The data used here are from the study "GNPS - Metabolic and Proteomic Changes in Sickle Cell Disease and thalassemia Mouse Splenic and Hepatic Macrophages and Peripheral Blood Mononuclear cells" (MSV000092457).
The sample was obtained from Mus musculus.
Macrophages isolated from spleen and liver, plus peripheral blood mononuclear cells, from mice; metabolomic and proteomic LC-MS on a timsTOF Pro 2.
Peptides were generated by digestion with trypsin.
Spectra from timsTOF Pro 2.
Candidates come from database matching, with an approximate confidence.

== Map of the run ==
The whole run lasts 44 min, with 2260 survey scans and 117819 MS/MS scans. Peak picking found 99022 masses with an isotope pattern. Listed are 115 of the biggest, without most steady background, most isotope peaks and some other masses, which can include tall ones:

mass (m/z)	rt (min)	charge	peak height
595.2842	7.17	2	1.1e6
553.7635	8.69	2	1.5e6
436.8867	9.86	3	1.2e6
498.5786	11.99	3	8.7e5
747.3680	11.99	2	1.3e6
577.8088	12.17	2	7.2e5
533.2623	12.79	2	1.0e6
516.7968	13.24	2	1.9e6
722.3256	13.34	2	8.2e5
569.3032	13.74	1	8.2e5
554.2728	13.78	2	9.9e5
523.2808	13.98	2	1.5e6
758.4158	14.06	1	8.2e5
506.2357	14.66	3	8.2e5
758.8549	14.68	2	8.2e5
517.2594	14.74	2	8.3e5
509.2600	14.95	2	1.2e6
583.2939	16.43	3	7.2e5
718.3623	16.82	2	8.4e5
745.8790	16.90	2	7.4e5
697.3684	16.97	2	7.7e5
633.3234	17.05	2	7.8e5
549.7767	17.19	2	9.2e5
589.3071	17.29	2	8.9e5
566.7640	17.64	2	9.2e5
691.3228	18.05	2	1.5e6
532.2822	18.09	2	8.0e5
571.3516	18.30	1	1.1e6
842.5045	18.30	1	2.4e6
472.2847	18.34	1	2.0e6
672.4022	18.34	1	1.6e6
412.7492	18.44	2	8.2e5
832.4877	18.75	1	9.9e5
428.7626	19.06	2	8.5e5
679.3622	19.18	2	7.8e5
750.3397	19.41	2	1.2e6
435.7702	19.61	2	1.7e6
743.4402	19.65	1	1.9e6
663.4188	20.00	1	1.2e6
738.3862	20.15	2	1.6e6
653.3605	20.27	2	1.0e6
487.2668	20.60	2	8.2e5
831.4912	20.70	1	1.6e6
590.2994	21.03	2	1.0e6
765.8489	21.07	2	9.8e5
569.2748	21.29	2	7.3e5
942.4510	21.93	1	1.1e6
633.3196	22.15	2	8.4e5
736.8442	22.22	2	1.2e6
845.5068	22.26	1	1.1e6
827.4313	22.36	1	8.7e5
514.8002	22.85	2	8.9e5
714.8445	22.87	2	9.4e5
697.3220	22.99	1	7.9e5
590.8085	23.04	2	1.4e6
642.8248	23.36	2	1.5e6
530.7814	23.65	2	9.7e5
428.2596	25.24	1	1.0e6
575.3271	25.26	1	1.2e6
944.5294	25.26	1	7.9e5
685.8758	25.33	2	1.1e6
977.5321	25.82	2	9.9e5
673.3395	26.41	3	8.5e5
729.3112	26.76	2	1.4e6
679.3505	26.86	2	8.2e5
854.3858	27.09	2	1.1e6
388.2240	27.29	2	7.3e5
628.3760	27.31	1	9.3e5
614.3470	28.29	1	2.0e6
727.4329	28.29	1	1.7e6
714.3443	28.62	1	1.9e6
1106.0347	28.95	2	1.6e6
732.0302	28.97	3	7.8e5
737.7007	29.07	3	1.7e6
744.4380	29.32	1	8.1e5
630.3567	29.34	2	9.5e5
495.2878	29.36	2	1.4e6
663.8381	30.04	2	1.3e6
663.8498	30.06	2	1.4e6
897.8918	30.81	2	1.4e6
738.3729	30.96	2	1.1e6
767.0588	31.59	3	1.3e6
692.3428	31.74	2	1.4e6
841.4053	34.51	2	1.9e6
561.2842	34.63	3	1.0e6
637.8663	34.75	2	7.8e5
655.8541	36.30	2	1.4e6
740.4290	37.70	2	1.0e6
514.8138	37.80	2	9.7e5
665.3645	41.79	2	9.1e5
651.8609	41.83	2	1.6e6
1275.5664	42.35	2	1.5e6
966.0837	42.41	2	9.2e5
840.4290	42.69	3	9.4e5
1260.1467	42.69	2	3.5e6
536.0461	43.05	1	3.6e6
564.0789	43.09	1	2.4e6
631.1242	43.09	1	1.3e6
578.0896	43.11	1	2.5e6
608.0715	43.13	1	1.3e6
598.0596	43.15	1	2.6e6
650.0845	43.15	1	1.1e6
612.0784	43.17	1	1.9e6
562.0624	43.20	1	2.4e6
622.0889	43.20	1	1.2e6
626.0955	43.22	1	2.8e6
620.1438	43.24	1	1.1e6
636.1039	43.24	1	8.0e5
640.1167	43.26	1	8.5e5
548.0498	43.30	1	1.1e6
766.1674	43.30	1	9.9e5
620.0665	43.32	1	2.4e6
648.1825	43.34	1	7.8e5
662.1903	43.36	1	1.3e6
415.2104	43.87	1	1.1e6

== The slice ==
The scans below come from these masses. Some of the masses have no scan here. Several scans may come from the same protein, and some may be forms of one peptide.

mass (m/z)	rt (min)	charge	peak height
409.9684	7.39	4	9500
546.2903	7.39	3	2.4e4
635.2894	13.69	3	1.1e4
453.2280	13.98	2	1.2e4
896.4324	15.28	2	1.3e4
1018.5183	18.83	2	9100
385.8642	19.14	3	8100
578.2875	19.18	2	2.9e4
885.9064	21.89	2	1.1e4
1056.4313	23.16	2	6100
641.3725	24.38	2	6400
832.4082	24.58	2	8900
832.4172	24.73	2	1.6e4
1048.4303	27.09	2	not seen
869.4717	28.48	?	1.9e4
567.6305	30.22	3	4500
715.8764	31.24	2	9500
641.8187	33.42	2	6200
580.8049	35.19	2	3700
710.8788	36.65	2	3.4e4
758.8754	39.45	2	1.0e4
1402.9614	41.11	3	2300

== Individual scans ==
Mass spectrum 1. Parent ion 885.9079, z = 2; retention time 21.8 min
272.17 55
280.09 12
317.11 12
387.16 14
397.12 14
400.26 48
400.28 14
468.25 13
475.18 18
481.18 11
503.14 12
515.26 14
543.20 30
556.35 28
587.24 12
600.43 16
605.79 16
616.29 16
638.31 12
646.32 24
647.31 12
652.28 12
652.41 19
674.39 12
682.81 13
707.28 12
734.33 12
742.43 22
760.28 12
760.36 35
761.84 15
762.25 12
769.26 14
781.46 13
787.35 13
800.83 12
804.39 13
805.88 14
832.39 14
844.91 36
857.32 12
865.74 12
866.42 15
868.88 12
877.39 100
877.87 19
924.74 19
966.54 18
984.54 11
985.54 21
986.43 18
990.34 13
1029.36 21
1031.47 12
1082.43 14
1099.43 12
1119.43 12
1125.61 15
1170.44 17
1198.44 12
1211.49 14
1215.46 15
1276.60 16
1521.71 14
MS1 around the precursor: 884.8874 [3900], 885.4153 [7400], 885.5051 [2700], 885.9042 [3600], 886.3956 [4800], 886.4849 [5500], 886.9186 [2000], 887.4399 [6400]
Potential peptides: unknown

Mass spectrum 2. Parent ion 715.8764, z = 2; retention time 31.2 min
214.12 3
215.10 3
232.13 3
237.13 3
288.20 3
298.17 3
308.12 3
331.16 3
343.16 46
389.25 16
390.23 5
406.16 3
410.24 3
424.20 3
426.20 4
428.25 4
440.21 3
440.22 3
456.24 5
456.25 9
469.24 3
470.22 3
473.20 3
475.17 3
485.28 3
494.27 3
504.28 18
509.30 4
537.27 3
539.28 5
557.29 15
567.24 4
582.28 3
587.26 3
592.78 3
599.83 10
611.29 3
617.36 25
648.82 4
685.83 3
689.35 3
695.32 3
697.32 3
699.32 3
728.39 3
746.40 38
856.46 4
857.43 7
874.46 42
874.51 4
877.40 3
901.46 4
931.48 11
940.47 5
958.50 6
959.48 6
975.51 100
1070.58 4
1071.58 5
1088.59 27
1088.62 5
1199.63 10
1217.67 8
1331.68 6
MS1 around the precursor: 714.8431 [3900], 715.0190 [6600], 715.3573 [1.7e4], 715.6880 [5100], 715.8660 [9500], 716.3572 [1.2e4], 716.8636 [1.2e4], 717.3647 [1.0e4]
Potential peptides:
- VDQLTQELDTLR | 99%
Fragment ions:
214.12 3 ?
215.10 3 b2
232.13 3 ?
237.13 3 ?
288.20 3 y2
298.17 3 ?
308.12 3 ?
331.16 3 ?
343.16 46 b3
389.25 16 y3
390.23 5 ?
406.16 3 ?
410.24 3 ?
424.20 3 ?
426.20 4 ?
428.25 4 a4
440.21 3 ?
440.22 3 ?
456.24 5 ?
456.25 9 b4
469.24 3 ?
470.22 3 ?
473.20 3 ?
475.17 3 ?
485.28 3 ?
494.27 3 ?
504.28 18 y4
509.30 4 ?
537.27 3 ?
539.28 5 b5-H2O
557.29 15 b5
567.24 4 ?
582.28 3 ?
587.26 3 ?
592.78 3 ?
599.83 10 y10-H2O++
611.29 3 ?
617.36 25 y5
648.82 4 ?
685.83 3 ?
689.35 3 ?
695.32 3 ?
697.32 3 ?
699.32 3 ?
728.39 3 y6-H2O
746.40 38 y6
856.46 4 y7-H2O
857.43 7 y7-NH3
874.46 42 y7
874.51 4 ?
877.40 3 ?
901.46 4 ?
931.48 11 ?
940.47 5 ?
958.50 6 y8-NH3
959.48 6 ?
975.51 100 y8
1070.58 4 y9-H2O
1071.58 5 y9-NH3
1088.59 27 y9
1088.62 5 ?
1199.63 10 y10-NH3
1217.67 8 ?
1331.68 6 y11

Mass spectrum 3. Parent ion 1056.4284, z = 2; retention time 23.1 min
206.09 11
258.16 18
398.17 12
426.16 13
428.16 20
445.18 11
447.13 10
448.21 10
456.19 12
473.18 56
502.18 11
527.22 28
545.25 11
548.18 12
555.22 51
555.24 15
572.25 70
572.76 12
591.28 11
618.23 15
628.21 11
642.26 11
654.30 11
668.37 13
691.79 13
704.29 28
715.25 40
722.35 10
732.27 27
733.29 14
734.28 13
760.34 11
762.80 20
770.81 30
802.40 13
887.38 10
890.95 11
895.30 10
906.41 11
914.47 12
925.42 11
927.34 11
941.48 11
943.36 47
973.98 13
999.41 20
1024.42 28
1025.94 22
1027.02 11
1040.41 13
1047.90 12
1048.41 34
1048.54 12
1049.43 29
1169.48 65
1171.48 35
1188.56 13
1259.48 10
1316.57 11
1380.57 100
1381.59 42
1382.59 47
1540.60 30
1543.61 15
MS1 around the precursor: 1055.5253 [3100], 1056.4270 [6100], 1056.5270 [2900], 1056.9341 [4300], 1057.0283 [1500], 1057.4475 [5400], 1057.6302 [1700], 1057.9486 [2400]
Potential peptides:
- NGDWVC[+57.0215]PNPSC[+57.0215]GNM[+15.9949]NFAR | 90%
Fragment ions:
206.09 11 ?
258.16 18 ?
398.17 12 ?
426.16 13 ?
428.16 20 ?
445.18 11 a4
447.13 10 ?
448.21 10 ?
456.19 12 ?
473.18 56 b4
502.18 11 ?
527.22 28 ?
545.25 11 ?
548.18 12 ?
555.22 51 b5-NH3
555.24 15 ?
572.25 70 b5
572.76 12 ?
591.28 11 ?
618.23 15 ?
628.21 11 ?
642.26 11 y11++
654.30 11 y5
668.37 13 ?
691.79 13 ?
704.29 28 ?
715.25 40 b6-NH3
722.35 10 ?
732.27 27 b6
733.29 14 ?
734.28 13 ?
760.34 11 ?
762.80 20 ?
770.81 30 y13++
802.40 13 ?
887.38 10 ?
890.95 11 ?
895.30 10 ?
906.41 11 ?
914.47 12 ?
925.42 11 ?
927.34 11 ?
941.48 11 ?
943.36 47 b8
973.98 13 ?
999.41 20 y17++
1024.42 28 precursor-CH4SO++
1025.94 22 ?
1027.02 11 ?
1040.41 13 b9
1047.90 12 precursor-NH3++
1048.41 34 ?
1048.54 12 ?
1049.43 29 ?
1169.48 65 y10
1171.48 35 ?
1188.56 13 ?
1259.48 10 ?
1316.57 11 y12-CH4SO
1380.57 100 y12
1381.59 42 ?
1382.59 47 ?
1540.60 30 y13
1543.61 15 ?

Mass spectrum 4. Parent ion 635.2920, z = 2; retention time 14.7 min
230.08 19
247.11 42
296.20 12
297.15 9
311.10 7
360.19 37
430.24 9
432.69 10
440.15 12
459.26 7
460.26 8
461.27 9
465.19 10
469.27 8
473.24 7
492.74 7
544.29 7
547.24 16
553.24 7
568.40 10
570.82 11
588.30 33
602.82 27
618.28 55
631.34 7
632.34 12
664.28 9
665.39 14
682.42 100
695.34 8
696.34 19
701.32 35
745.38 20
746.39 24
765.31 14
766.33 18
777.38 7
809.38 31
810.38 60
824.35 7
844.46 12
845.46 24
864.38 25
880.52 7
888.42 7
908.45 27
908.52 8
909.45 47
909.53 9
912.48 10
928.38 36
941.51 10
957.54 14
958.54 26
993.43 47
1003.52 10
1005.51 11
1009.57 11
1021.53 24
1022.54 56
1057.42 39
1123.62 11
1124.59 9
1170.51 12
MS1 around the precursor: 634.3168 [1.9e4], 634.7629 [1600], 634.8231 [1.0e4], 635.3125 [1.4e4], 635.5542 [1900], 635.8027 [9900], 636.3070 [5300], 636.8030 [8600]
Potential peptides:
- VLEYM[+15.9949]AENER | 90%
Fragment ions:
230.08 19 ?
247.11 42 ?
296.20 12 ?
297.15 9 ?
311.10 7 ?
360.19 37 ?
430.24 9 ?
432.69 10 ?
440.15 12 ?
459.26 7 ?
460.26 8 ?
461.27 9 ?
465.19 10 ?
469.27 8 ?
473.24 7 ?
492.74 7 ?
544.29 7 ?
547.24 16 y4
553.24 7 ?
568.40 10 ?
570.82 11 ?
588.30 33 b5-CH4SO
602.82 27 ?
618.28 55 y5
631.34 7 ?
632.34 12 ?
664.28 9 ?
665.39 14 ?
682.42 100 ?
695.34 8 ?
696.34 19 ?
701.32 35 y6-CH4SO
745.38 20 ?
746.39 24 ?
765.31 14 ?
766.33 18 ?
777.38 7 ?
809.38 31 ?
810.38 60 ?
824.35 7 ?
844.46 12 ?
845.46 24 ?
864.38 25 y7-CH4SO
880.52 7 ?
888.42 7 ?
908.45 27 ?
908.52 8 ?
909.45 47 ?
909.53 9 ?
912.48 10 ?
928.38 36 y7
941.51 10 ?
957.54 14 ?
958.54 26 ?
993.43 47 y8-CH4SO
1003.52 10 ?
1005.51 11 ?
1009.57 11 ?
1021.53 24 ?
1022.54 56 ?
1057.42 39 y8
1123.62 11 ?
1124.59 9 ?
1170.51 12 y9
Probably mixed in: VM[+15.9949]LVNSM[+15.9949]NTVK [z=2] - 247.11 (b2), 360.19 (b3), 459.26 (b4), 695.34 (y6), 809.38 (y7), 908.45 (y8), 1021.53 (y9)

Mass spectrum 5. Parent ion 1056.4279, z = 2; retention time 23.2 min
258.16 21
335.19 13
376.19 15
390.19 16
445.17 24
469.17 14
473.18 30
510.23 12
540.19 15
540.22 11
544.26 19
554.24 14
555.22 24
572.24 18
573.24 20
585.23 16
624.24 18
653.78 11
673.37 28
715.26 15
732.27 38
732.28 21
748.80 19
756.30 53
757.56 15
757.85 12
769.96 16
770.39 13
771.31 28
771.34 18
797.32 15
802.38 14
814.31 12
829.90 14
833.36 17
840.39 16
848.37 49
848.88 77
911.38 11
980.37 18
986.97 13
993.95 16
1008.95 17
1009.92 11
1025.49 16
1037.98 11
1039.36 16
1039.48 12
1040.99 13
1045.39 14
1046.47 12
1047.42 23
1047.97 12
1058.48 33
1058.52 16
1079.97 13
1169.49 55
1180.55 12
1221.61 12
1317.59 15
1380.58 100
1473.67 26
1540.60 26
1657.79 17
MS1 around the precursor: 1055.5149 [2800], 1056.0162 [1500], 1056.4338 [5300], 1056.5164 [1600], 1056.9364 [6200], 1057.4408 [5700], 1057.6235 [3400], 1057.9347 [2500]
The same precursor as scan 3 and at about the same time. Recurring here: that scan's b4, b5, b6, y10, y12 and y13.
Potential peptides:
- NGDWVC[+57.0215]PNPSC[+57.0215]GNM[+15.9949]NFAR | 60%
- something else | 40%
Fragment ions:
258.16 21 ?
335.19 13 ?
376.19 15 ?
390.19 16 ?
445.17 24 ?
469.17 14 ?
473.18 30 b4
510.23 12 ?
540.19 15 ?
540.22 11 ?
544.26 19 ?
554.24 14 b5-H2O
555.22 24 b5-NH3
572.24 18 b5
573.24 20 ?
585.23 16 y10++
624.24 18 ?
653.78 11 ?
673.37 28 ?
715.26 15 b6-NH3
732.27 38 b6
732.28 21 ?
748.80 19 ?
756.30 53 ?
757.56 15 ?
757.85 12 ?
769.96 16 ?
770.39 13 ?
771.31 28 ?
771.34 18 ?
797.32 15 ?
802.38 14 ?
814.31 12 ?
829.90 14 ?
833.36 17 ?
840.39 16 ?
848.37 49 ?
848.88 77 ?
911.38 11 ?
980.37 18 ?
986.97 13 ?
993.95 16 ?
1008.95 17 ?
1009.92 11 ?
1025.49 16 ?
1037.98 11 ?
1039.36 16 ?
1039.48 12 ?
1040.99 13 ?
1045.39 14 ?
1046.47 12 ?
1047.42 23 precursor-H2O++
1047.97 12 ?
1058.48 33 ?
1058.52 16 ?
1079.97 13 ?
1169.49 55 y10
1180.55 12 ?
1221.61 12 ?
1317.59 15 ?
1380.58 100 y12
1473.67 26 ?
1540.60 26 y13
1657.79 17 ?

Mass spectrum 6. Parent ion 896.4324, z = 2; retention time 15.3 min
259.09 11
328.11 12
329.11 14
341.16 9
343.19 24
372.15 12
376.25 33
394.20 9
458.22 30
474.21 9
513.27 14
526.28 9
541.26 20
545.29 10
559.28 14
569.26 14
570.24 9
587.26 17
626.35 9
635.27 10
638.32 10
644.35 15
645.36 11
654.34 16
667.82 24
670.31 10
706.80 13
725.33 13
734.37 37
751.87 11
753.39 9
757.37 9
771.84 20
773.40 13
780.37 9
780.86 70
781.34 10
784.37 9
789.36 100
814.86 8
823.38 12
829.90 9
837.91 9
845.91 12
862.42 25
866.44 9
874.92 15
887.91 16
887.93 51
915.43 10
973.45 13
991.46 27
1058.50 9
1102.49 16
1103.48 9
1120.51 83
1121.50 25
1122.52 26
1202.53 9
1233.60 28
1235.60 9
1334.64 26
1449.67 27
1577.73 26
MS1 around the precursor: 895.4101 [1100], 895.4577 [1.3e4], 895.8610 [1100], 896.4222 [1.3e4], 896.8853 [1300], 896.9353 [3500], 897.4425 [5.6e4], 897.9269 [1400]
Potential peptides:
- TIQDTLEEQNEDKTK | 99%
Fragment ions:
259.09 11 ?
328.11 12 ?
329.11 14 ?
341.16 9 ?
343.19 24 b3
372.15 12 ?
376.25 33 y3
394.20 9 ?
458.22 30 b4
474.21 9 ?
513.27 14 ?
526.28 9 ?
541.26 20 b5-H2O
545.29 10 ?
559.28 14 b5
569.26 14 ?
570.24 9 ?
587.26 17 ?
626.35 9 ?
635.27 10 ?
638.32 10 ?
644.35 15 ?
645.36 11 ?
654.34 16 b6-H2O
667.82 24 y11++
670.31 10 ?
706.80 13 ?
725.33 13 y12++
734.37 37 y6
751.87 11 ?
753.39 9 ?
757.37 9 ?
771.84 20 ?
773.40 13 ?
780.37 9 y13-H2O++
780.86 70 y13-NH3++
781.34 10 ?
784.37 9 b7-NH3
789.36 100 y13++
814.86 8 b14-NH3++
823.38 12 b14++
829.90 9 ?
837.91 9 ?
845.91 12 y14++
862.42 25 y7
866.44 9 ?
874.92 15 ?
887.91 16 precursor-NH3++
887.93 51 ?
915.43 10 ?
973.45 13 y8-H2O
991.46 27 y8
1058.50 9 b9
1102.49 16 y9-H2O
1103.48 9 y9-NH3
1120.51 83 y9
1121.50 25 ?
1122.52 26 ?
1202.53 9 ?
1233.60 28 y10
1235.60 9 ?
1334.64 26 y11
1449.67 27 y12
1577.73 26 y13

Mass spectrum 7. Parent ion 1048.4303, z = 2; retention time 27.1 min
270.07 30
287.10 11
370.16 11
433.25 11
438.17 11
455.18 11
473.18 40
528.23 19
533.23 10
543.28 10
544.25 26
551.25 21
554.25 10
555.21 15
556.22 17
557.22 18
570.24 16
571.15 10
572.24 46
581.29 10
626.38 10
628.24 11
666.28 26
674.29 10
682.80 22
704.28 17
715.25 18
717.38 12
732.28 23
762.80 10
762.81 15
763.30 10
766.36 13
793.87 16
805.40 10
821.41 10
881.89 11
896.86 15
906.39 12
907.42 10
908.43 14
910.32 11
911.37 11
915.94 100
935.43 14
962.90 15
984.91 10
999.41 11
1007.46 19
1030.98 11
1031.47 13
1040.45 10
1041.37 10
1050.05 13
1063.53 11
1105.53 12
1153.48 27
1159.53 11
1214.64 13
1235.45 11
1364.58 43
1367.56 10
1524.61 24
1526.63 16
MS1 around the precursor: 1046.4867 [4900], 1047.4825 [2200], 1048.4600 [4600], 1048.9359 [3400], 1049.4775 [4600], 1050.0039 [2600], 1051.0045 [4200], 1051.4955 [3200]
Against scan 3, this peptide measures about 16.00 Da lighter. Shared peaks include scan 3's b4, b5 and b6. Moved by the same mass, divided by the ion's charge: scan 3's y10 to 1153.48, y12 to 1364.58, y13 to 1524.61, y13++ to 762.81.
Potential peptides:
- NGDWVC[+57.0215]PNPSC[+57.0215]GNMNFAR | 90%
Fragment ions:
270.07 30 b3-NH3
287.10 11 b3
370.16 11 ?
433.25 11 ?
438.17 11 ?
455.18 11 ?
473.18 40 b4
528.23 19 ?
533.23 10 ?
543.28 10 ?
544.25 26 a5
551.25 21 ?
554.25 10 ?
555.21 15 b5-NH3
556.22 17 ?
557.22 18 ?
570.24 16 ?
571.15 10 ?
572.24 46 b5
581.29 10 ?
626.38 10 ?
628.24 11 ?
666.28 26 ?
674.29 10 y12-NH3++
682.80 22 y12++
704.28 17 a6
715.25 18 b6-NH3
717.38 12 ?
732.28 23 b6
762.80 10 ?
762.81 15 y13++
763.30 10 ?
766.36 13 ?
793.87 16 ?
805.40 10 ?
821.41 10 ?
881.89 11 ?
896.86 15 y15-NH3++
906.39 12 ?
907.42 10 ?
908.43 14 ?
910.32 11 ?
911.37 11 ?
915.94 100 ?
935.43 14 ?
962.90 15 y16++
984.91 10 ?
999.41 11 ?
1007.46 19 ?
1030.98 11 ?
1031.47 13 ?
1040.45 10 b9
1041.37 10 ?
1050.05 13 ?
1063.53 11 ?
1105.53 12 ?
1153.48 27 y10
1159.53 11 ?
1214.64 13 ?
1235.45 11 ?
1364.58 43 y12
1367.56 10 ?
1524.61 24 y13
1526.63 16 ?

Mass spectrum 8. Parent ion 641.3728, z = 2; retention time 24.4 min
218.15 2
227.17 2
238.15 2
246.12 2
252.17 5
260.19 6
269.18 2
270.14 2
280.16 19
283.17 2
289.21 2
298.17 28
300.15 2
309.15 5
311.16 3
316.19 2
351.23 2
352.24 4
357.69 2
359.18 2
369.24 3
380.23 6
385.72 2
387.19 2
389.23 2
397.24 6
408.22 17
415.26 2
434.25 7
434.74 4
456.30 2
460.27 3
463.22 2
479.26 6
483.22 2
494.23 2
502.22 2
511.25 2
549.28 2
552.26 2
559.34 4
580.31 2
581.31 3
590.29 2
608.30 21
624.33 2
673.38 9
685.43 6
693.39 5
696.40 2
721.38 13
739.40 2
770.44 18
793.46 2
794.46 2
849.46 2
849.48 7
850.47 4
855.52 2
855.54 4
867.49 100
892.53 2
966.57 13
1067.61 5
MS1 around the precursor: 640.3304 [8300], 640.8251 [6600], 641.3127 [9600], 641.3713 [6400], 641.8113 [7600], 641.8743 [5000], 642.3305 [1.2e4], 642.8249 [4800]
Potential peptides:
- LTTVPPNVAELK | 99%
Fragment ions:
218.15 2 ?
227.17 2 ?
238.15 2 ?
246.12 2 ?
252.17 5 ?
260.19 6 y2
269.18 2 ?
270.14 2 ?
280.16 19 ?
283.17 2 ?
289.21 2 ?
298.17 28 b3-H2O
300.15 2 ?
309.15 5 ?
311.16 3 ?
316.19 2 b3
351.23 2 ?
352.24 4 ?
357.69 2 ?
359.18 2 ?
369.24 3 ?
380.23 6 ?
385.72 2 y7++
387.19 2 ?
389.23 2 y3
397.24 6 b4-H2O
408.22 17 internal VPPN
415.26 2 b4
434.25 7 y8++
434.74 4 ?
456.30 2 ?
460.27 3 y4
463.22 2 ?
479.26 6 internal PPNVA
483.22 2 ?
494.23 2 ?
502.22 2 ?
511.25 2 internal PNVAE
549.28 2 ?
552.26 2 ?
559.34 4 y5
580.31 2 ?
581.31 3 ?
590.29 2 ?
608.30 21 internal PPNVAE
624.33 2 internal PNVAEL
673.38 9 y6
685.43 6 ?
693.39 5 ?
696.40 2 ?
721.38 13 ?
739.40 2 ?
770.44 18 y7
793.46 2 ?
794.46 2 ?
849.46 2 ?
849.48 7 y8-H2O
850.47 4 y8-NH3
855.52 2 ?
855.54 4 ?
867.49 100 y8
892.53 2 ?
966.57 13 y9
1067.61 5 y10

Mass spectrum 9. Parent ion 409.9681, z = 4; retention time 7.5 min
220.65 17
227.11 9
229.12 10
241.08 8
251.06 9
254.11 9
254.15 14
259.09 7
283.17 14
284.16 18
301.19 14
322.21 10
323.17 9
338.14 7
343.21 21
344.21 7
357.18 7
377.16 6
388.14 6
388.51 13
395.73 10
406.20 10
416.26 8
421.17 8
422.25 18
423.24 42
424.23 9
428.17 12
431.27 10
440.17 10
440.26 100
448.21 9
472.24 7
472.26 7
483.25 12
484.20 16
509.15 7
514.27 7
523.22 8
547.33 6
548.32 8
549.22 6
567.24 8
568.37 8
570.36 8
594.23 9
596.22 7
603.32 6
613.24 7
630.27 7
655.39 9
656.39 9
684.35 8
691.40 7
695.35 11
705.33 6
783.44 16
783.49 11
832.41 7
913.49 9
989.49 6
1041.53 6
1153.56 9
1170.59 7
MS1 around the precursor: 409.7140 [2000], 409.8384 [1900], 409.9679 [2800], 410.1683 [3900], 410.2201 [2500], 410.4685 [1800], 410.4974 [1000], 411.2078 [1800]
Potential peptides:
- LKPQEEEQSKPPAR | 99%
Fragment ions:
220.65 17 ?
227.11 9 ?
229.12 10 ?
241.08 8 ?
251.06 9 ?
254.11 9 ?
254.15 14 ?
259.09 7 ?
283.17 14 ?
284.16 18 ?
301.19 14 ?
322.21 10 b3-NH3
323.17 9 ?
338.14 7 ?
343.21 21 y3
344.21 7 ?
357.18 7 ?
377.16 6 ?
388.14 6 internal EEE
388.51 13 ?
395.73 10 ?
406.20 10 ?
416.26 8 ?
421.17 8 ?
422.25 18 ?
423.24 42 y4-NH3
424.23 9 ?
428.17 12 ?
431.27 10 ?
440.17 10 ?
440.26 100 y4
448.21 9 ?
472.24 7 ?
472.26 7 ?
483.25 12 ?
484.20 16 internal PQEE
509.15 7 ?
514.27 7 ?
523.22 8 ?
547.33 6 ?
548.32 8 ?
549.22 6 ?
567.24 8 ?
568.37 8 y5
570.36 8 ?
594.23 9 ?
596.22 7 ?
603.32 6 ?
613.24 7 ?
630.27 7 ?
655.39 9 y6
656.39 9 ?
684.35 8 ?
691.40 7 ?
695.35 11 ?
705.33 6 ?
783.44 16 y7
783.49 11 ?
832.41 7 ?
913.49 9 ?
989.49 6 ?
1041.53 6 y9
1153.56 9 y10-NH3
1170.59 7 y10

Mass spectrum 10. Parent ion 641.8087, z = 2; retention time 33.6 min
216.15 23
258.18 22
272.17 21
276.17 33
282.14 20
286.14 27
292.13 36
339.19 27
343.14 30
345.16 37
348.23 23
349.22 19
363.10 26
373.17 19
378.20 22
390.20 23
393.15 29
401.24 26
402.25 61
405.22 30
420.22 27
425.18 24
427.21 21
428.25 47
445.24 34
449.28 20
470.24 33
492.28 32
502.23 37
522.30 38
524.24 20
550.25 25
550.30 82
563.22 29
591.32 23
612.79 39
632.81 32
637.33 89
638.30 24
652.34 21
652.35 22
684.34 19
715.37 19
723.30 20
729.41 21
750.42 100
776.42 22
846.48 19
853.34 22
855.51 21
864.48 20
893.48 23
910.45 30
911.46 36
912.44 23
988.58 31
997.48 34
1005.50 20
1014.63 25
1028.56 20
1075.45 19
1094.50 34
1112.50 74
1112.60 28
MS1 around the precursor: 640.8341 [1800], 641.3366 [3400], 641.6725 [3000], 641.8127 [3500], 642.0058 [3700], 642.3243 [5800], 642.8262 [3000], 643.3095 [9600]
Potential peptides:
- GLDSC[+57.0215]LSFLDR | 99%
Fragment ions:
216.15 23 ?
258.18 22 ?
272.17 21 ?
276.17 33 ?
282.14 20 ?
286.14 27 b3
292.13 36 ?
339.19 27 ?
343.14 30 ?
345.16 37 ?
348.23 23 ?
349.22 19 ?
363.10 26 internal DSC[+57.0215]
373.17 19 b4
378.20 22 ?
390.20 23 ?
393.15 29 ?
401.24 26 ?
402.25 61 ?
405.22 30 ?
420.22 27 ?
425.18 24 ?
427.21 21 ?
428.25 47 ?
445.24 34 ?
449.28 20 ?
470.24 33 ?
492.28 32 ?
502.23 37 ?
522.30 38 ?
524.24 20 ?
550.25 25 ?
550.30 82 y4
563.22 29 ?
591.32 23 ?
612.79 39 ?
632.81 32 ?
637.33 89 y5
638.30 24 ?
652.34 21 ?
652.35 22 ?
684.34 19 ?
715.37 19 ?
723.30 20 ?
729.41 21 ?
750.42 100 y6
776.42 22 ?
846.48 19 ?
853.34 22 ?
855.51 21 ?
864.48 20 ?
893.48 23 ?
910.45 30 y7
911.46 36 ?
912.44 23 ?
988.58 31 ?
997.48 34 y8
1005.50 20 ?
1014.63 25 ?
1028.56 20 ?
1075.45 19 ?
1094.50 34 y9-H2O
1112.50 74 y9
1112.60 28 ?

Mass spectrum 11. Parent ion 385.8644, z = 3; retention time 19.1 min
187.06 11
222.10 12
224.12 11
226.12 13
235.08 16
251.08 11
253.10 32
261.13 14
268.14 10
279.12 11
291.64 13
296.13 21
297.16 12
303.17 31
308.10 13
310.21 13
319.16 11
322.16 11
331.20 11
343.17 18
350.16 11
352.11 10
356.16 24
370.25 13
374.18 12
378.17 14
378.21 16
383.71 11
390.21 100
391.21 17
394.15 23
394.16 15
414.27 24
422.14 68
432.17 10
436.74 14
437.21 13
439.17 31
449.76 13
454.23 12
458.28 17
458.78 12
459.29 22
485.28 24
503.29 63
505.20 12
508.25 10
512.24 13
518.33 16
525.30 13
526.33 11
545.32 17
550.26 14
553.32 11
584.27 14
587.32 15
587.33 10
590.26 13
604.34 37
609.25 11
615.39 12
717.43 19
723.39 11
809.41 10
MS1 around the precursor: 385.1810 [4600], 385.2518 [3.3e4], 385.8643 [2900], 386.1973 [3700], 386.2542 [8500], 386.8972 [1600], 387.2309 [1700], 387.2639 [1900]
Potential peptides:
- WDHLTLSQR | 99%
Fragment ions:
187.06 11 ?
222.10 12 ?
224.12 11 ?
226.12 13 ?
235.08 16 ?
251.08 11 ?
253.10 32 ?
261.13 14 ?
268.14 10 ?
279.12 11 ?
291.64 13 ?
296.13 21 ?
297.16 12 ?
303.17 31 y2
308.10 13 ?
310.21 13 ?
319.16 11 ?
322.16 11 ?
331.20 11 ?
343.17 18 ?
350.16 11 ?
352.11 10 ?
356.16 24 ?
370.25 13 ?
374.18 12 ?
378.17 14 ?
378.21 16 ?
383.71 11 ?
390.21 100 y3
391.21 17 ?
394.15 23 ?
394.16 15 ?
414.27 24 ?
422.14 68 ?
432.17 10 ?
436.74 14 ?
437.21 13 ?
439.17 31 b3
449.76 13 ?
454.23 12 ?
458.28 17 ?
458.78 12 ?
459.29 22 ?
485.28 24 y4-H2O
503.29 63 y4
505.20 12 ?
508.25 10 ?
512.24 13 ?
518.33 16 ?
525.30 13 ?
526.33 11 ?
545.32 17 ?
550.26 14 ?
553.32 11 ?
584.27 14 ?
587.32 15 y5-NH3
587.33 10 ?
590.26 13 ?
604.34 37 y5
609.25 11 ?
615.39 12 ?
717.43 19 y6
723.39 11 ?
809.41 10 ?

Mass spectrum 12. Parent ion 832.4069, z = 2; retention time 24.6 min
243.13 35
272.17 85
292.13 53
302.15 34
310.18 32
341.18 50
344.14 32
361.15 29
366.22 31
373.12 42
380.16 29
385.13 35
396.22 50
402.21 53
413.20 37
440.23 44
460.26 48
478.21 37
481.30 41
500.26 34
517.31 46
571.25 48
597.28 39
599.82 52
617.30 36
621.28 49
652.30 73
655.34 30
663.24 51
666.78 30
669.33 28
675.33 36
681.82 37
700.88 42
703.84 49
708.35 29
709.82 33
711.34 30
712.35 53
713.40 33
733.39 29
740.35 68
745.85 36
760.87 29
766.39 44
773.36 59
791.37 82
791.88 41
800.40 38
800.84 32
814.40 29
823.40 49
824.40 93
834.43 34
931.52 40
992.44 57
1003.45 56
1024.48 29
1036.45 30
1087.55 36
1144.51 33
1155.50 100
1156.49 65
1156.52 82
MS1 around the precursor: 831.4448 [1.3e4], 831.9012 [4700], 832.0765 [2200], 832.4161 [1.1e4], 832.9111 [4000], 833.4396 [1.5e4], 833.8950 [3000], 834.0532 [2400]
Potential peptides:
- ALGPGIYSNPGSYDPR | 90%
Fragment ions:
243.13 35 ?
272.17 85 y2
292.13 53 ?
302.15 34 ?
310.18 32 ?
341.18 50 ?
344.14 32 ?
361.15 29 ?
366.22 31 ?
373.12 42 ?
380.16 29 ?
385.13 35 ?
396.22 50 b5
402.21 53 ?
413.20 37 ?
440.23 44 ?
460.26 48 ?
478.21 37 ?
481.30 41 ?
500.26 34 ?
517.31 46 ?
571.25 48 ?
597.28 39 ?
599.82 52 ?
617.30 36 ?
621.28 49 ?
652.30 73 ?
655.34 30 ?
663.24 51 ?
666.78 30 ?
669.33 28 ?
675.33 36 ?
681.82 37 ?
700.88 42 ?
703.84 49 ?
708.35 29 ?
709.82 33 ?
711.34 30 ?
712.35 53 ?
713.40 33 ?
733.39 29 ?
740.35 68 y14++
745.85 36 ?
760.87 29 ?
766.39 44 ?
773.36 59 y7-H2O
791.37 82 y7
791.88 41 ?
800.40 38 ?
800.84 32 ?
814.40 29 ?
823.40 49 precursor-H2O++
824.40 93 ?
834.43 34 ?
931.52 40 ?
992.44 57 y9
1003.45 56 ?
1024.48 29 ?
1036.45 30 ?
1087.55 36 ?
1144.51 33 ?
1155.50 100 y10
1156.49 65 ?
1156.52 82 ?

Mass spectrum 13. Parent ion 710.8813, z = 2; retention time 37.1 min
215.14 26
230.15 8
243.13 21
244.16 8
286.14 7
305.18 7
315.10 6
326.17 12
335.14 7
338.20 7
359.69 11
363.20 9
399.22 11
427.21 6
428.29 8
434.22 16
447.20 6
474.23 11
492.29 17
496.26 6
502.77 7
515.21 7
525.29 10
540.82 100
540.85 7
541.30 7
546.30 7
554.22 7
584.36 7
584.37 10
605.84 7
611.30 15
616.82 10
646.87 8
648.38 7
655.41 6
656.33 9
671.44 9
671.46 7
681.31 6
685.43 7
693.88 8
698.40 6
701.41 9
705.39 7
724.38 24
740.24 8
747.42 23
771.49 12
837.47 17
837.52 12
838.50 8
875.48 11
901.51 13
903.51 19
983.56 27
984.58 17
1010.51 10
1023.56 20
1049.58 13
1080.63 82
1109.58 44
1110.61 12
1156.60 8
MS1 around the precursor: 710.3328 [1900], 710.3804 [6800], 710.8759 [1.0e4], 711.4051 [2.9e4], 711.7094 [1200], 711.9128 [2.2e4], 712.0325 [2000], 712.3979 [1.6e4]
Potential peptides:
- TPISFQSILEGTK | 99%
Fragment ions:
215.14 26 ?
230.15 8 y2-H2O
243.13 21 ?
244.16 8 ?
286.14 7 ?
305.18 7 y3
315.10 6 ?
326.17 12 ?
335.14 7 ?
338.20 7 ?
359.69 11 ?
363.20 9 ?
399.22 11 b4
427.21 6 ?
428.29 8 ?
434.22 16 y4
447.20 6 ?
474.23 11 ?
492.29 17 ?
496.26 6 ?
502.77 7 y9-H2O++
515.21 7 ?
525.29 10 ?
540.82 100 ?
540.85 7 ?
541.30 7 ?
546.30 7 b5
554.22 7 ?
584.36 7 ?
584.37 10 ?
605.84 7 ?
611.30 15 ?
616.82 10 ?
646.87 8 ?
648.38 7 ?
655.41 6 ?
656.33 9 b6-H2O
671.44 9 ?
671.46 7 ?
681.31 6 ?
685.43 7 ?
693.88 8 ?
698.40 6 ?
701.41 9 ?
705.39 7 ?
724.38 24 ?
740.24 8 ?
747.42 23 y7
771.49 12 ?
837.47 17 ?
837.52 12 ?
838.50 8 ?
875.48 11 y8
901.51 13 ?
903.51 19 ?
983.56 27 ?
984.58 17 ?
1010.51 10 ?
1023.56 20 ?
1049.58 13 ?
1080.63 82 ?
1109.58 44 y10
1110.61 12 ?
1156.60 8 b11-NH3

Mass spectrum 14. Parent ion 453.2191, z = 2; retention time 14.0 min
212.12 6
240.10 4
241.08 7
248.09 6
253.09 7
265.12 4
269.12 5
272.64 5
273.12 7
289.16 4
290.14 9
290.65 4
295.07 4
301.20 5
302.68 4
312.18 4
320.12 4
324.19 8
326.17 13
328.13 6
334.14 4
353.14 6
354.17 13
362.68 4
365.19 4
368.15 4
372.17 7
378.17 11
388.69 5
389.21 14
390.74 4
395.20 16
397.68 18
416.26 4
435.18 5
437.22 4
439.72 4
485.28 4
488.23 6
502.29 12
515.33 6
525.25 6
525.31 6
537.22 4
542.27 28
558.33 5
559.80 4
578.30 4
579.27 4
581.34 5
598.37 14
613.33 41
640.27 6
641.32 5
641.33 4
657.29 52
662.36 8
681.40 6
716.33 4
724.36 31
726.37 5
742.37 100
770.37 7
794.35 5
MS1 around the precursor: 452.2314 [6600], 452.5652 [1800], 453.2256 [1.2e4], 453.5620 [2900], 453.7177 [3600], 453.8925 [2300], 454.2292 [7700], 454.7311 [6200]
Potential peptides:
- EKETENR | 80%
- something else | 20%
Fragment ions:
212.12 6 ?
240.10 4 ?
241.08 7 ?
248.09 6 ?
253.09 7 ?
265.12 4 ?
269.12 5 ?
272.64 5 ?
273.12 7 ?
289.16 4 y2
290.14 9 ?
290.65 4 ?
295.07 4 ?
301.20 5 ?
302.68 4 ?
312.18 4 ?
320.12 4 ?
324.19 8 ?
326.17 13 ?
328.13 6 ?
334.14 4 ?
353.14 6 ?
354.17 13 ?
362.68 4 ?
365.19 4 ?
368.15 4 ?
372.17 7 ?
378.17 11 ?
388.69 5 ?
389.21 14 ?
390.74 4 ?
395.20 16 ?
397.68 18 ?
416.26 4 ?
435.18 5 ?
437.22 4 ?
439.72 4 ?
485.28 4 ?
488.23 6 b4
502.29 12 ?
515.33 6 ?
525.25 6 ?
525.31 6 ?
537.22 4 ?
542.27 28 ?
558.33 5 ?
559.80 4 ?
578.30 4 ?
579.27 4 ?
581.34 5 ?
598.37 14 ?
613.33 41 ?
640.27 6 ?
641.32 5 ?
641.33 4 ?
657.29 52 ?
662.36 8 ?
681.40 6 ?
716.33 4 ?
724.36 31 ?
726.37 5 ?
742.37 100 ?
770.37 7 ?
794.35 5 ?

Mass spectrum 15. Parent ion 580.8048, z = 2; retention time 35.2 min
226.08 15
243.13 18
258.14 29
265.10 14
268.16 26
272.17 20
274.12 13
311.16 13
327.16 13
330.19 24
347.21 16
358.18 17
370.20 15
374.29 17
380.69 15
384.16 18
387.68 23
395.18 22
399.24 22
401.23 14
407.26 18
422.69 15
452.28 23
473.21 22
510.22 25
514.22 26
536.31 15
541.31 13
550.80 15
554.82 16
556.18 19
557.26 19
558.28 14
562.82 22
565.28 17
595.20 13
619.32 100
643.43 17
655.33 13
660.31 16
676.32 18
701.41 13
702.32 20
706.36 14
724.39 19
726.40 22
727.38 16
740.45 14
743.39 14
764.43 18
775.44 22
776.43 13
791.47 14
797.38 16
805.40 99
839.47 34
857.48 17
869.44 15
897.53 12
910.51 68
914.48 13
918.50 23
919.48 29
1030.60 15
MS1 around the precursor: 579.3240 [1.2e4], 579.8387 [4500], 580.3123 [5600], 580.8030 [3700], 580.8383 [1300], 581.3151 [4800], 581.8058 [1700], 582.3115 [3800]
Potential peptides:
- ELLWSWAQK | 90%
Fragment ions:
226.08 15 ?
243.13 18 b2
258.14 29 y4-NH3++
265.10 14 ?
268.16 26 ?
272.17 20 ?
274.12 13 ?
311.16 13 ?
327.16 13 ?
330.19 24 ?
347.21 16 ?
358.18 17 ?
370.20 15 ?
374.29 17 ?
380.69 15 ?
384.16 18 ?
387.68 23 ?
395.18 22 ?
399.24 22 ?
401.23 14 ?
407.26 18 ?
422.69 15 ?
452.28 23 ?
473.21 22 internal SWAQ
510.22 25 ?
514.22 26 ?
536.31 15 ?
541.31 13 ?
550.80 15 ?
554.82 16 ?
556.18 19 ?
557.26 19 ?
558.28 14 ?
562.82 22 ?
565.28 17 ?
595.20 13 ?
619.32 100 y5
643.43 17 ?
655.33 13 ?
660.31 16 ?
676.32 18 ?
701.41 13 ?
702.32 20 ?
706.36 14 ?
724.39 19 ?
726.40 22 ?
727.38 16 ?
740.45 14 ?
743.39 14 ?
764.43 18 ?
775.44 22 ?
776.43 13 ?
791.47 14 ?
797.38 16 b6-H2O
805.40 99 y6
839.47 34 ?
857.48 17 ?
869.44 15 ?
897.53 12 ?
910.51 68 ?
914.48 13 ?
918.50 23 y7
919.48 29 ?
1030.60 15 ?

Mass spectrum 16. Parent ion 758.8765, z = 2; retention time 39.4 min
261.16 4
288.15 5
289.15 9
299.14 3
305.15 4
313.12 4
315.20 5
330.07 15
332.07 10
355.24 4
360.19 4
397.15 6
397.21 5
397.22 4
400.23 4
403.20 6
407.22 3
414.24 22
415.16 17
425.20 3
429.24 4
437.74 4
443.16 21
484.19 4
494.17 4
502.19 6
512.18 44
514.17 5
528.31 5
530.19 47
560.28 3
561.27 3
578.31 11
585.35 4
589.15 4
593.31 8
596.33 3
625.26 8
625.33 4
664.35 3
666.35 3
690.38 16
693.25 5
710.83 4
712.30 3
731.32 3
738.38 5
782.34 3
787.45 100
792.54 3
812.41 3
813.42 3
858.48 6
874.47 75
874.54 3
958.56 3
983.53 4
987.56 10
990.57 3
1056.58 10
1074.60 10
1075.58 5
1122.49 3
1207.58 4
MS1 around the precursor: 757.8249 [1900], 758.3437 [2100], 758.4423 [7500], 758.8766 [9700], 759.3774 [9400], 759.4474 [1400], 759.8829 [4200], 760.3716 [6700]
Potential peptides:
- C[+39.9949]ADLSLSPIYPAAR | 70%
- something else | 30%
Fragment ions:
261.16 4 ?
288.15 5 internal SLS
289.15 9 ?
299.14 3 ?
305.15 4 ?
313.12 4 ?
315.20 5 ?
330.07 15 b3
332.07 10 ?
355.24 4 ?
360.19 4 ?
397.15 6 ?
397.21 5 ?
397.22 4 y4-NH3
400.23 4 ?
403.20 6 internal YPAA
407.22 3 ?
414.24 22 y4
415.16 17 a4
425.20 3 ?
429.24 4 ?
437.74 4 y8++
443.16 21 b4
484.19 4 ?
494.17 4 ?
502.19 6 ?
512.18 44 b5-H2O
514.17 5 ?
528.31 5 ?
530.19 47 b5
560.28 3 y5-NH3
561.27 3 ?
578.31 11 ?
585.35 4 ?
589.15 4 ?
593.31 8 ?
596.33 3 ?
625.26 8 b6-H2O
625.33 4 ?
664.35 3 ?
666.35 3 ?
690.38 16 y6
693.25 5 ?
710.83 4 ?
712.30 3 b7-H2O
731.32 3 ?
738.38 5 ?
782.34 3 ?
787.45 100 y7
792.54 3 ?
812.41 3 ?
813.42 3 ?
858.48 6 ?
874.47 75 y8
874.54 3 ?
958.56 3 ?
983.53 4 ?
987.56 10 y9
990.57 3 ?
1056.58 10 y10-H2O
1074.60 10 y10
1075.58 5 ?
1122.49 3 ?
1207.58 4 ?

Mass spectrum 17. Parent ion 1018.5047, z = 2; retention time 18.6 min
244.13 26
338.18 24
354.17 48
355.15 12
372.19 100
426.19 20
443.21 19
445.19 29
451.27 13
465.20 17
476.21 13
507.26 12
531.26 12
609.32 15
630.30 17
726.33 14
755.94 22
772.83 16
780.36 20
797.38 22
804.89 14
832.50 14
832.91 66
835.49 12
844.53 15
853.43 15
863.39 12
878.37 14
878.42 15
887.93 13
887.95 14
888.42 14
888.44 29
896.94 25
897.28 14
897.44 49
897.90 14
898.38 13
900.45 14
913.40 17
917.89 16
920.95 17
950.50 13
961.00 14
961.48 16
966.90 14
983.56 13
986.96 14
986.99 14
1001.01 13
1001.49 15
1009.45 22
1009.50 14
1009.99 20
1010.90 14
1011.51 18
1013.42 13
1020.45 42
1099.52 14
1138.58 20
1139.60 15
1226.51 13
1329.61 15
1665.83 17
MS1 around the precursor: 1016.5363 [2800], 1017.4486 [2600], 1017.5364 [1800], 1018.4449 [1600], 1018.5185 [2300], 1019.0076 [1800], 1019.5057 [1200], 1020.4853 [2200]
Potential peptides:
- DKQPEQATTSNQVASLYR | 99%
Fragment ions:
244.13 26 b2
338.18 24 y2
354.17 48 b3-H2O
355.15 12 ?
372.19 100 b3
426.19 20 internal PEQA
443.21 19 ?
445.19 29 ?
451.27 13 y3
465.20 17 ?
476.21 13 ?
507.26 12 ?
531.26 12 ?
609.32 15 ?
630.30 17 ?
726.33 14 b6
755.94 22 ?
772.83 16 ?
780.36 20 b7-NH3
797.38 22 b7
804.89 14 ?
832.50 14 ?
832.91 66 y15++
835.49 12 ?
844.53 15 ?
853.43 15 ?
863.39 12 ?
878.37 14 ?
878.42 15 ?
887.93 13 y16-H2O++
887.95 14 ?
888.42 14 y16-NH3++
888.44 29 ?
896.94 25 y16++
897.28 14 ?
897.44 49 y16++ 13C
897.90 14 ?
898.38 13 ?
900.45 14 ?
913.40 17 ?
917.89 16 ?
920.95 17 ?
950.50 13 y8
961.00 14 y17++
961.48 16 ?
966.90 14 ?
983.56 13 ?
986.96 14 ?
986.99 14 ?
1001.01 13 ?
1001.49 15 ?
1009.45 22 ?
1009.50 14 precursor-H2O++
1009.99 20 precursor-NH3++
1010.90 14 ?
1011.51 18 ?
1013.42 13 ?
1020.45 42 ?
1099.52 14 ?
1138.58 20 y10
1139.60 15 ?
1226.51 13 ?
1329.61 15 ?
1665.83 17 ?

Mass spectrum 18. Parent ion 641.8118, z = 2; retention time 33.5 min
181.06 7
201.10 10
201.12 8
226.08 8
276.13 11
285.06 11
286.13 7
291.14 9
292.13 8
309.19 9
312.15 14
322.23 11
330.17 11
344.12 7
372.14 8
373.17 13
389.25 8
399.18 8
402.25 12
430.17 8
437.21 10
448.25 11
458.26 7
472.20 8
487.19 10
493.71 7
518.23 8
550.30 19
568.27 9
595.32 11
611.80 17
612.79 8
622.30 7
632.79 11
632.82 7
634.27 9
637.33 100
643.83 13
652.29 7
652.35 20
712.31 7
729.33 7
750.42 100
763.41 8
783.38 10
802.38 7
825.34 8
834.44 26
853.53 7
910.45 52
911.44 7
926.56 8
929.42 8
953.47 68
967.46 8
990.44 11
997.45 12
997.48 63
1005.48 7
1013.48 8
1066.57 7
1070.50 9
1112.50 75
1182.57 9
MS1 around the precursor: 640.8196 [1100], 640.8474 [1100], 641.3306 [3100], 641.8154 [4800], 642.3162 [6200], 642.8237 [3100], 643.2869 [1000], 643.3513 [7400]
Same precursor as scan 10 and at about the same time. The peaks in common include that scan's b4, y4, y5, y6, y7, y8 and y9.
Potential peptides:
- GLDSC[+57.0215]LSFLDR | 99%
Fragment ions:
181.06 7 ?
201.10 10 ?
201.12 8 internal LS
226.08 8 ?
276.13 11 ?
285.06 11 ?
286.13 7 ?
291.14 9 ?
292.13 8 ?
309.19 9 ?
312.15 14 ?
322.23 11 ?
330.17 11 ?
344.12 7 ?
372.14 8 ?
373.17 13 b4
389.25 8 ?
399.18 8 ?
402.25 12 ?
430.17 8 ?
437.21 10 ?
448.25 11 ?
458.26 7 ?
472.20 8 ?
487.19 10 ?
493.71 7 ?
518.23 8 ?
550.30 19 y4
568.27 9 ?
595.32 11 ?
611.80 17 ?
612.79 8 ?
622.30 7 ?
632.79 11 ?
632.82 7 ?
634.27 9 ?
637.33 100 y5
643.83 13 ?
652.29 7 ?
652.35 20 ?
712.31 7 ?
729.33 7 ?
750.42 100 y6
763.41 8 ?
783.38 10 ?
802.38 7 ?
825.34 8 ?
834.44 26 ?
853.53 7 ?
910.45 52 y7
911.44 7 ?
926.56 8 ?
929.42 8 ?
953.47 68 ?
967.46 8 ?
990.44 11 ?
997.45 12 ?
997.48 63 y8
1005.48 7 ?
1013.48 8 ?
1066.57 7 ?
1070.50 9 ?
1112.50 75 y9
1182.57 9 ?

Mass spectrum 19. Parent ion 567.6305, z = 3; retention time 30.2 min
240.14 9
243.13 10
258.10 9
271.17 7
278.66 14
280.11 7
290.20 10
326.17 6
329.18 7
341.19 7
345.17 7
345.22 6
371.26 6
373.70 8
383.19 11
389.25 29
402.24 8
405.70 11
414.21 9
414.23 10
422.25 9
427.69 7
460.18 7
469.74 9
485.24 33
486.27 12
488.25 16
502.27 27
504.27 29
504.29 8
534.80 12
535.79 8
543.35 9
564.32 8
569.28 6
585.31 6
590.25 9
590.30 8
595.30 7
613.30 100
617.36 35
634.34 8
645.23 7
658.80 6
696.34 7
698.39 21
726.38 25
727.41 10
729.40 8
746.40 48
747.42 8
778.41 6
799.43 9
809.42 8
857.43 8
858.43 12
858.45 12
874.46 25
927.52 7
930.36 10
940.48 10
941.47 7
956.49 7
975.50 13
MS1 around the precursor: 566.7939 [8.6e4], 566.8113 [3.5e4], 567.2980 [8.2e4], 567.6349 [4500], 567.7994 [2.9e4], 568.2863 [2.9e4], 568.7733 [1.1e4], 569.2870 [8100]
Compared with scan 2, this peptide measures about 270.13 Da heavier. The peaks in common include that scan's y3, y4, y5, y6, y7 and y8. Shifted by that mass: that scan's b3 to 613.30 (b5 here), b4 to 726.38 (b6 here).
Potential peptides:
- NRVDQLTQELDTLR | 99%
Fragment ions:
240.14 9 ?
243.13 10 b4++
258.10 9 ?
271.17 7 y2-NH3
278.66 14 ?
280.11 7 ?
290.20 10 ?
326.17 6 ?
329.18 7 ?
341.19 7 ?
345.17 7 ?
345.22 6 ?
371.26 6 ?
373.70 8 y6++
383.19 11 ?
389.25 29 y3
402.24 8 ?
405.70 11 ?
414.21 9 b7++
414.23 10 ?
422.25 9 ?
427.69 7 ?
460.18 7 ?
469.74 9 b8-NH3++
485.24 33 b4
486.27 12 y4-H2O
488.25 16 y8++
502.27 27 ?
504.27 29 y4
504.29 8 ?
534.80 12 ?
535.79 8 y9-H2O++
543.35 9 ?
564.32 8 ?
569.28 6 ?
585.31 6 a5
590.25 9 ?
590.30 8 b10-H2O++
595.30 7 b5-H2O
613.30 100 b5
617.36 35 y5
634.34 8 ?
645.23 7 ?
658.80 6 ?
696.34 7 ?
698.39 21 a6
726.38 25 b6
727.41 10 ?
729.40 8 ?
746.40 48 y6
747.42 8 ?
778.41 6 ?
799.43 9 ?
809.42 8 b7-H2O
857.43 8 y7-NH3
858.43 12 ?
858.45 12 ?
874.46 25 y7
927.52 7 ?
930.36 10 ?
940.48 10 ?
941.47 7 ?
956.49 7 ?
975.50 13 y8

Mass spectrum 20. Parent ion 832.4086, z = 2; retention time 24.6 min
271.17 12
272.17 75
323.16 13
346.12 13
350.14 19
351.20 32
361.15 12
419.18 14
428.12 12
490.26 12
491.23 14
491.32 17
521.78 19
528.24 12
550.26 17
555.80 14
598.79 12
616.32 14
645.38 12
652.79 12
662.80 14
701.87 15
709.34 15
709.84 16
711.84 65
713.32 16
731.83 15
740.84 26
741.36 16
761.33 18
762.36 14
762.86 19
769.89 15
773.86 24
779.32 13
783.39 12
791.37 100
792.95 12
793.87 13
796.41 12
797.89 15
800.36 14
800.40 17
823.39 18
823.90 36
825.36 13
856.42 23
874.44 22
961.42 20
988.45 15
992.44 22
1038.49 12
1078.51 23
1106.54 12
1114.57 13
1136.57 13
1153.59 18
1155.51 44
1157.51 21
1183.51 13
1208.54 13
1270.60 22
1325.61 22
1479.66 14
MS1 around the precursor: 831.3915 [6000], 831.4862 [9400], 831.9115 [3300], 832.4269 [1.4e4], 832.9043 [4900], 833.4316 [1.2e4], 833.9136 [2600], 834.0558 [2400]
The same precursor as scan 12 and at about the same time. Shared peaks include that scan's y7, y9 and y10.
Potential peptides:
- ALGPGIYSNPGSYDPR | 90%
Fragment ions:
271.17 12 ?
272.17 75 ?
323.16 13 ?
346.12 13 ?
350.14 19 ?
351.20 32 ?
361.15 12 ?
419.18 14 ?
428.12 12 ?
490.26 12 ?
491.23 14 ?
491.32 17 ?
521.78 19 ?
528.24 12 ?
550.26 17 y4
555.80 14 ?
598.79 12 ?
616.32 14 ?
645.38 12 ?
652.79 12 ?
662.80 14 ?
701.87 15 ?
709.34 15 ?
709.84 16 ?
711.84 65 y13++
713.32 16 ?
731.83 15 y14-NH3++
740.84 26 ?
741.36 16 ?
761.33 18 ?
762.36 14 ?
762.86 19 ?
769.89 15 ?
773.86 24 ?
779.32 13 ?
783.39 12 ?
791.37 100 y7
792.95 12 ?
793.87 13 ?
796.41 12 ?
797.89 15 ?
800.36 14 ?
800.40 17 ?
823.39 18 precursor-H2O++
823.90 36 precursor-NH3++
825.36 13 ?
856.42 23 b9-NH3
874.44 22 ?
961.42 20 ?
988.45 15 ?
992.44 22 y9
1038.49 12 ?
1078.51 23 ?
1106.54 12 ?
1114.57 13 b12
1136.57 13 ?
1153.59 18 ?
1155.51 44 y10
1157.51 21 ?
1183.51 13 ?
1208.54 13 ?
1270.60 22 ?
1325.61 22 y12
1479.66 14 y14

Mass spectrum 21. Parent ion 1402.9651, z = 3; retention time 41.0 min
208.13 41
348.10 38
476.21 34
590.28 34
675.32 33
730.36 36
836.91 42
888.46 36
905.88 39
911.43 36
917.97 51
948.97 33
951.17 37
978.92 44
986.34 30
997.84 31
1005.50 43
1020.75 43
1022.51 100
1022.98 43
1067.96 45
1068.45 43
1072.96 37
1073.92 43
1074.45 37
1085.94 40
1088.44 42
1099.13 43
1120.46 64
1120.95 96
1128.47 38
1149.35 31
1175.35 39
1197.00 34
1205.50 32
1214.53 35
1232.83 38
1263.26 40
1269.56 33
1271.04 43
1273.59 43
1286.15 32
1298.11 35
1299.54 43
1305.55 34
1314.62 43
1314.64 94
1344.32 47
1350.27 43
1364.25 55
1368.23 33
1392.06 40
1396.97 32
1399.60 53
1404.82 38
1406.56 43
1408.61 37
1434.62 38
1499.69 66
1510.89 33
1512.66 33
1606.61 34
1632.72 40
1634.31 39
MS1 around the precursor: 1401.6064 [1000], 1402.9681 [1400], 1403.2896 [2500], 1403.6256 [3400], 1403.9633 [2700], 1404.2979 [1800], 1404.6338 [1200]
Potential peptides:
- DYGPRPDADSESDNSDNNTIFVQGLGEGVSTDQVGEFFK | 60%
- something else | 40%
Fragment ions:
208.13 41 ?
348.10 38 ?
476.21 34 ?
590.28 34 ?
675.32 33 ?
730.36 36 ?
836.91 42 ?
888.46 36 ?
905.88 39 ?
911.43 36 ?
917.97 51 ?
948.97 33 y18++
951.17 37 ?
978.92 44 ?
986.34 30 ?
997.84 31 ?
1005.50 43 ?
1020.75 43 ?
1022.51 100 y19++
1022.98 43 ?
1067.96 45 ?
1068.45 43 ?
1072.96 37 ?
1073.92 43 b20-NH3++
1074.45 37 b10
1085.94 40 ?
1088.44 42 ?
1099.13 43 ?
1120.46 64 ?
1120.95 96 ?
1128.47 38 ?
1149.35 31 ?
1175.35 39 ?
1197.00 34 b22-NH3++
1205.50 32 b22++
1214.53 35 ?
1232.83 38 ?
1263.26 40 ?
1269.56 33 b23++
1271.04 43 ?
1273.59 43 ?
1286.15 32 ?
1298.11 35 ?
1299.54 43 ?
1305.55 34 ?
1314.62 43 ?
1314.64 94 ?
1344.32 47 ?
1350.27 43 ?
1364.25 55 ?
1368.23 33 ?
1392.06 40 ?
1396.97 32 precursor-H2O+++
1399.60 53 ?
1404.82 38 ?
1406.56 43 ?
1408.61 37 ?
1434.62 38 ?
1499.69 66 y14
1510.89 33 ?
1512.66 33 ?
1606.61 34 b15
1632.72 40 ?
1634.31 39 ?

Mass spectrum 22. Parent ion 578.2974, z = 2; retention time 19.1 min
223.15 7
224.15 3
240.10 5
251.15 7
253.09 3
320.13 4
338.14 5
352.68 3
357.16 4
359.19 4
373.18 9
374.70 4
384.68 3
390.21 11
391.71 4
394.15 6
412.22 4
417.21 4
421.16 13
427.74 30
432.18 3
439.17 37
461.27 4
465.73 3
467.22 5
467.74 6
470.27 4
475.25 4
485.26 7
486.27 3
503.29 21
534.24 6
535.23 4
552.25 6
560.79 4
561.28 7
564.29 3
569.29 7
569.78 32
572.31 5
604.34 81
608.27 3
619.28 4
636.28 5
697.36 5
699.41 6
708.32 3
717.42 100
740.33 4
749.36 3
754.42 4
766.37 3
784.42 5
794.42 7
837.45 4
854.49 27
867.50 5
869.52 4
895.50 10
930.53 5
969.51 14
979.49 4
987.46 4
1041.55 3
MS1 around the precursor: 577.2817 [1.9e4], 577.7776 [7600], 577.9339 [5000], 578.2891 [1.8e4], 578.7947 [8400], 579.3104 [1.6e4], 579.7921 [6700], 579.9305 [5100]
The same neutral mass as scan 11, in a different charge state and at about the same time. Recurring here: scan 11's b3, y3, y4, y5 and y6.
Potential peptides:
- WDHLTLSQR | 99%
Fragment ions:
223.15 7 internal HL-CO
224.15 3 ?
240.10 5 ?
251.15 7 internal HL
253.09 3 internal DH
320.13 4 ?
338.14 5 ?
352.68 3 ?
357.16 4 ?
359.19 4 ?
373.18 9 y3-NH3
374.70 4 b6-H2O++
384.68 3 ?
390.21 11 y3
391.71 4 ?
394.15 6 ?
412.22 4 ?
417.21 4 ?
421.16 13 b3-H2O
427.74 30 y7++
432.18 3 ?
439.17 37 b3
461.27 4 ?
465.73 3 ?
467.22 5 internal DHLT
467.74 6 ?
470.27 4 ?
475.25 4 ?
485.26 7 y8++
486.27 3 y4-NH3
503.29 21 y4
534.24 6 b4-H2O
535.23 4 ?
552.25 6 b4
560.79 4 ?
561.28 7 ?
564.29 3 ?
569.29 7 precursor-H2O++
569.78 32 precursor-NH3++
572.31 5 ?
604.34 81 y5
608.27 3 ?
619.28 4 ?
636.28 5 ?
697.36 5 ?
699.41 6 y6-H2O
708.32 3 ?
717.42 100 y6
740.33 4 ?
749.36 3 ?
754.42 4 ?
766.37 3 ?
784.42 5 ?
794.42 7 ?
837.45 4 y7-NH3
854.49 27 y7
867.50 5 ?
869.52 4 ?
895.50 10 ?
930.53 5 ?
969.51 14 y8
979.49 4 ?
987.46 4 ?
1041.55 3 ?

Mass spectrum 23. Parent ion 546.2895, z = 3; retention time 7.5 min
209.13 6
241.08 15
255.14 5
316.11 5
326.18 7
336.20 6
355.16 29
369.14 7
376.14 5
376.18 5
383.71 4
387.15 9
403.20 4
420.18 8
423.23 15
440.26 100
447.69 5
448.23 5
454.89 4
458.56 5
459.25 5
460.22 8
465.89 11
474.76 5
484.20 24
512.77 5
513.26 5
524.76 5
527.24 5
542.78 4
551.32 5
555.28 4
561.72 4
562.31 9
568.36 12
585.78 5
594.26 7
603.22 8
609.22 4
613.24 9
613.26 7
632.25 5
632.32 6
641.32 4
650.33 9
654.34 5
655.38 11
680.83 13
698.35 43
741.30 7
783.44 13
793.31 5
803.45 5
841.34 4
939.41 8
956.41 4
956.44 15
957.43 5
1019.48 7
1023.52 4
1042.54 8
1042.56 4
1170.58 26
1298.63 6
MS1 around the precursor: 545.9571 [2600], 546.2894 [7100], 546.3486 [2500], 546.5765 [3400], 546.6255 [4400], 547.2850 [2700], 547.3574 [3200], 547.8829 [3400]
Same neutral mass as scan 9, in a different charge state and at about the same time. Shared peaks include that scan's y4, y5, y6, y7 and y10.
Potential peptides:
- LKPQEEEQSKPPAR | 99%
Fragment ions:
209.13 6 ?
241.08 15 ?
255.14 5 ?
316.11 5 ?
326.18 7 y3-NH3
336.20 6 ?
355.16 29 internal PQE
369.14 7 internal QEE-H2O
376.14 5 ?
376.18 5 ?
383.71 4 y7-NH3++
387.15 9 internal QEE
403.20 4 ?
420.18 8 ?
423.23 15 y4-NH3
440.26 100 y4
447.69 5 ?
448.23 5 y8-NH3++
454.89 4 ?
458.56 5 ?
459.25 5 ?
460.22 8 ?
465.89 11 ?
474.76 5 ?
484.20 24 internal PQEE
512.77 5 ?
513.26 5 ?
524.76 5 ?
527.24 5 ?
542.78 4 ?
551.32 5 y5-NH3
555.28 4 ?
561.72 4 ?
562.31 9 ?
568.36 12 y5
585.78 5 y10++
594.26 7 ?
603.22 8 ?
609.22 4 ?
613.24 9 internal PQEEE
613.26 7 ?
632.25 5 ?
632.32 6 ?
641.32 4 y11-NH3++
650.33 9 ?
654.34 5 ?
655.38 11 y6
680.83 13 ?
698.35 43 y12++
741.30 7 internal PQEEEQ
783.44 13 y7
793.31 5 ?
803.45 5 ?
841.34 4 ?
939.41 8 ?
956.41 4 ?
956.44 15 ?
957.43 5 ?
1019.48 7 ?
1023.52 4 y9-H2O
1042.54 8 ?
1042.56 4 ?
1170.58 26 y10
1298.63 6 y11

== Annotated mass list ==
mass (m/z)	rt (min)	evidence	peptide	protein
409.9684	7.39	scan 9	LKPQEEEQSKPPAR	Lig1
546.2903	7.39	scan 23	LKPQEEEQSKPPAR	Lig1
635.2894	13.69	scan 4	VLEYM[+15.9949]AENER	Cebpe
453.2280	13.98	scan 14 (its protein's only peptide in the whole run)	EKETENR (uncertain)	Slc5a3, if the peptide is right (rests on one peptide)
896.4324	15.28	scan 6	TIQDTLEEQNEDKTK	Lig1
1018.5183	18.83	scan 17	DKQPEQATTSNQVASLYR	Lig1
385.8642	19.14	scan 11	WDHLTLSQR	Timp3
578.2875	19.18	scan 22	WDHLTLSQR	Timp3
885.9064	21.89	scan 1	not assigned	-
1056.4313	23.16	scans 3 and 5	NGDWVC[+57.0215]PNPSC[+57.0215]GNM[+15.9949]NFAR	Taf15
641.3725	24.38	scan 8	LTTVPPNVAELK	Rsu1
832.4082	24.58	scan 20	ALGPGIYSNPGSYDPR	Cebpe
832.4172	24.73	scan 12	ALGPGIYSNPGSYDPR	Cebpe
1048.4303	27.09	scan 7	NGDWVC[+57.0215]PNPSC[+57.0215]GNMNFAR	Taf15
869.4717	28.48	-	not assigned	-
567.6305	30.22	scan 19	NRVDQLTQELDTLR	Cebpe
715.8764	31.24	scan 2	VDQLTQELDTLR	Cebpe
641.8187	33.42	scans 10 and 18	GLDSC[+57.0215]LSFLDR	Irak3
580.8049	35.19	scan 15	ELLWSWAQK	Irak3
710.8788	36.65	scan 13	TPISFQSILEGTK	Irak3
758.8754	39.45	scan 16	C[+39.9949]ADLSLSPIYPAAR (uncertain)	Lig1, if the peptide is right
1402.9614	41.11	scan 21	DYGPRPDADSESDNSDNNTIFVQGLGEGVSTDQVGEFFK (uncertain)	Taf15, if the peptide is right

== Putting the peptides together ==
- Scans 2, 4, 12, 19 and 20: 4 peptides of CCAAT/enhancer-binding protein epsilon (Cebpe, Q6PZD9). These scans cover residues 101-116, 236-245 and 248-261 of its 281 residues.
- Scans 6, 9, 17 and 23: 3 peptides of DNA ligase 1 (Lig1, P37913). These scans cover residues 132-146, 209-222 and 879-896 of its 916 residues. Scan 16 may belong here too.
- Scans 10, 13, 15 and 18: 3 peptides of Interleukin-1 receptor-associated kinase 3 (Irak3, Q8K4B2). These scans cover residues 71-79, 164-176 and 408-418 of its 609 residues.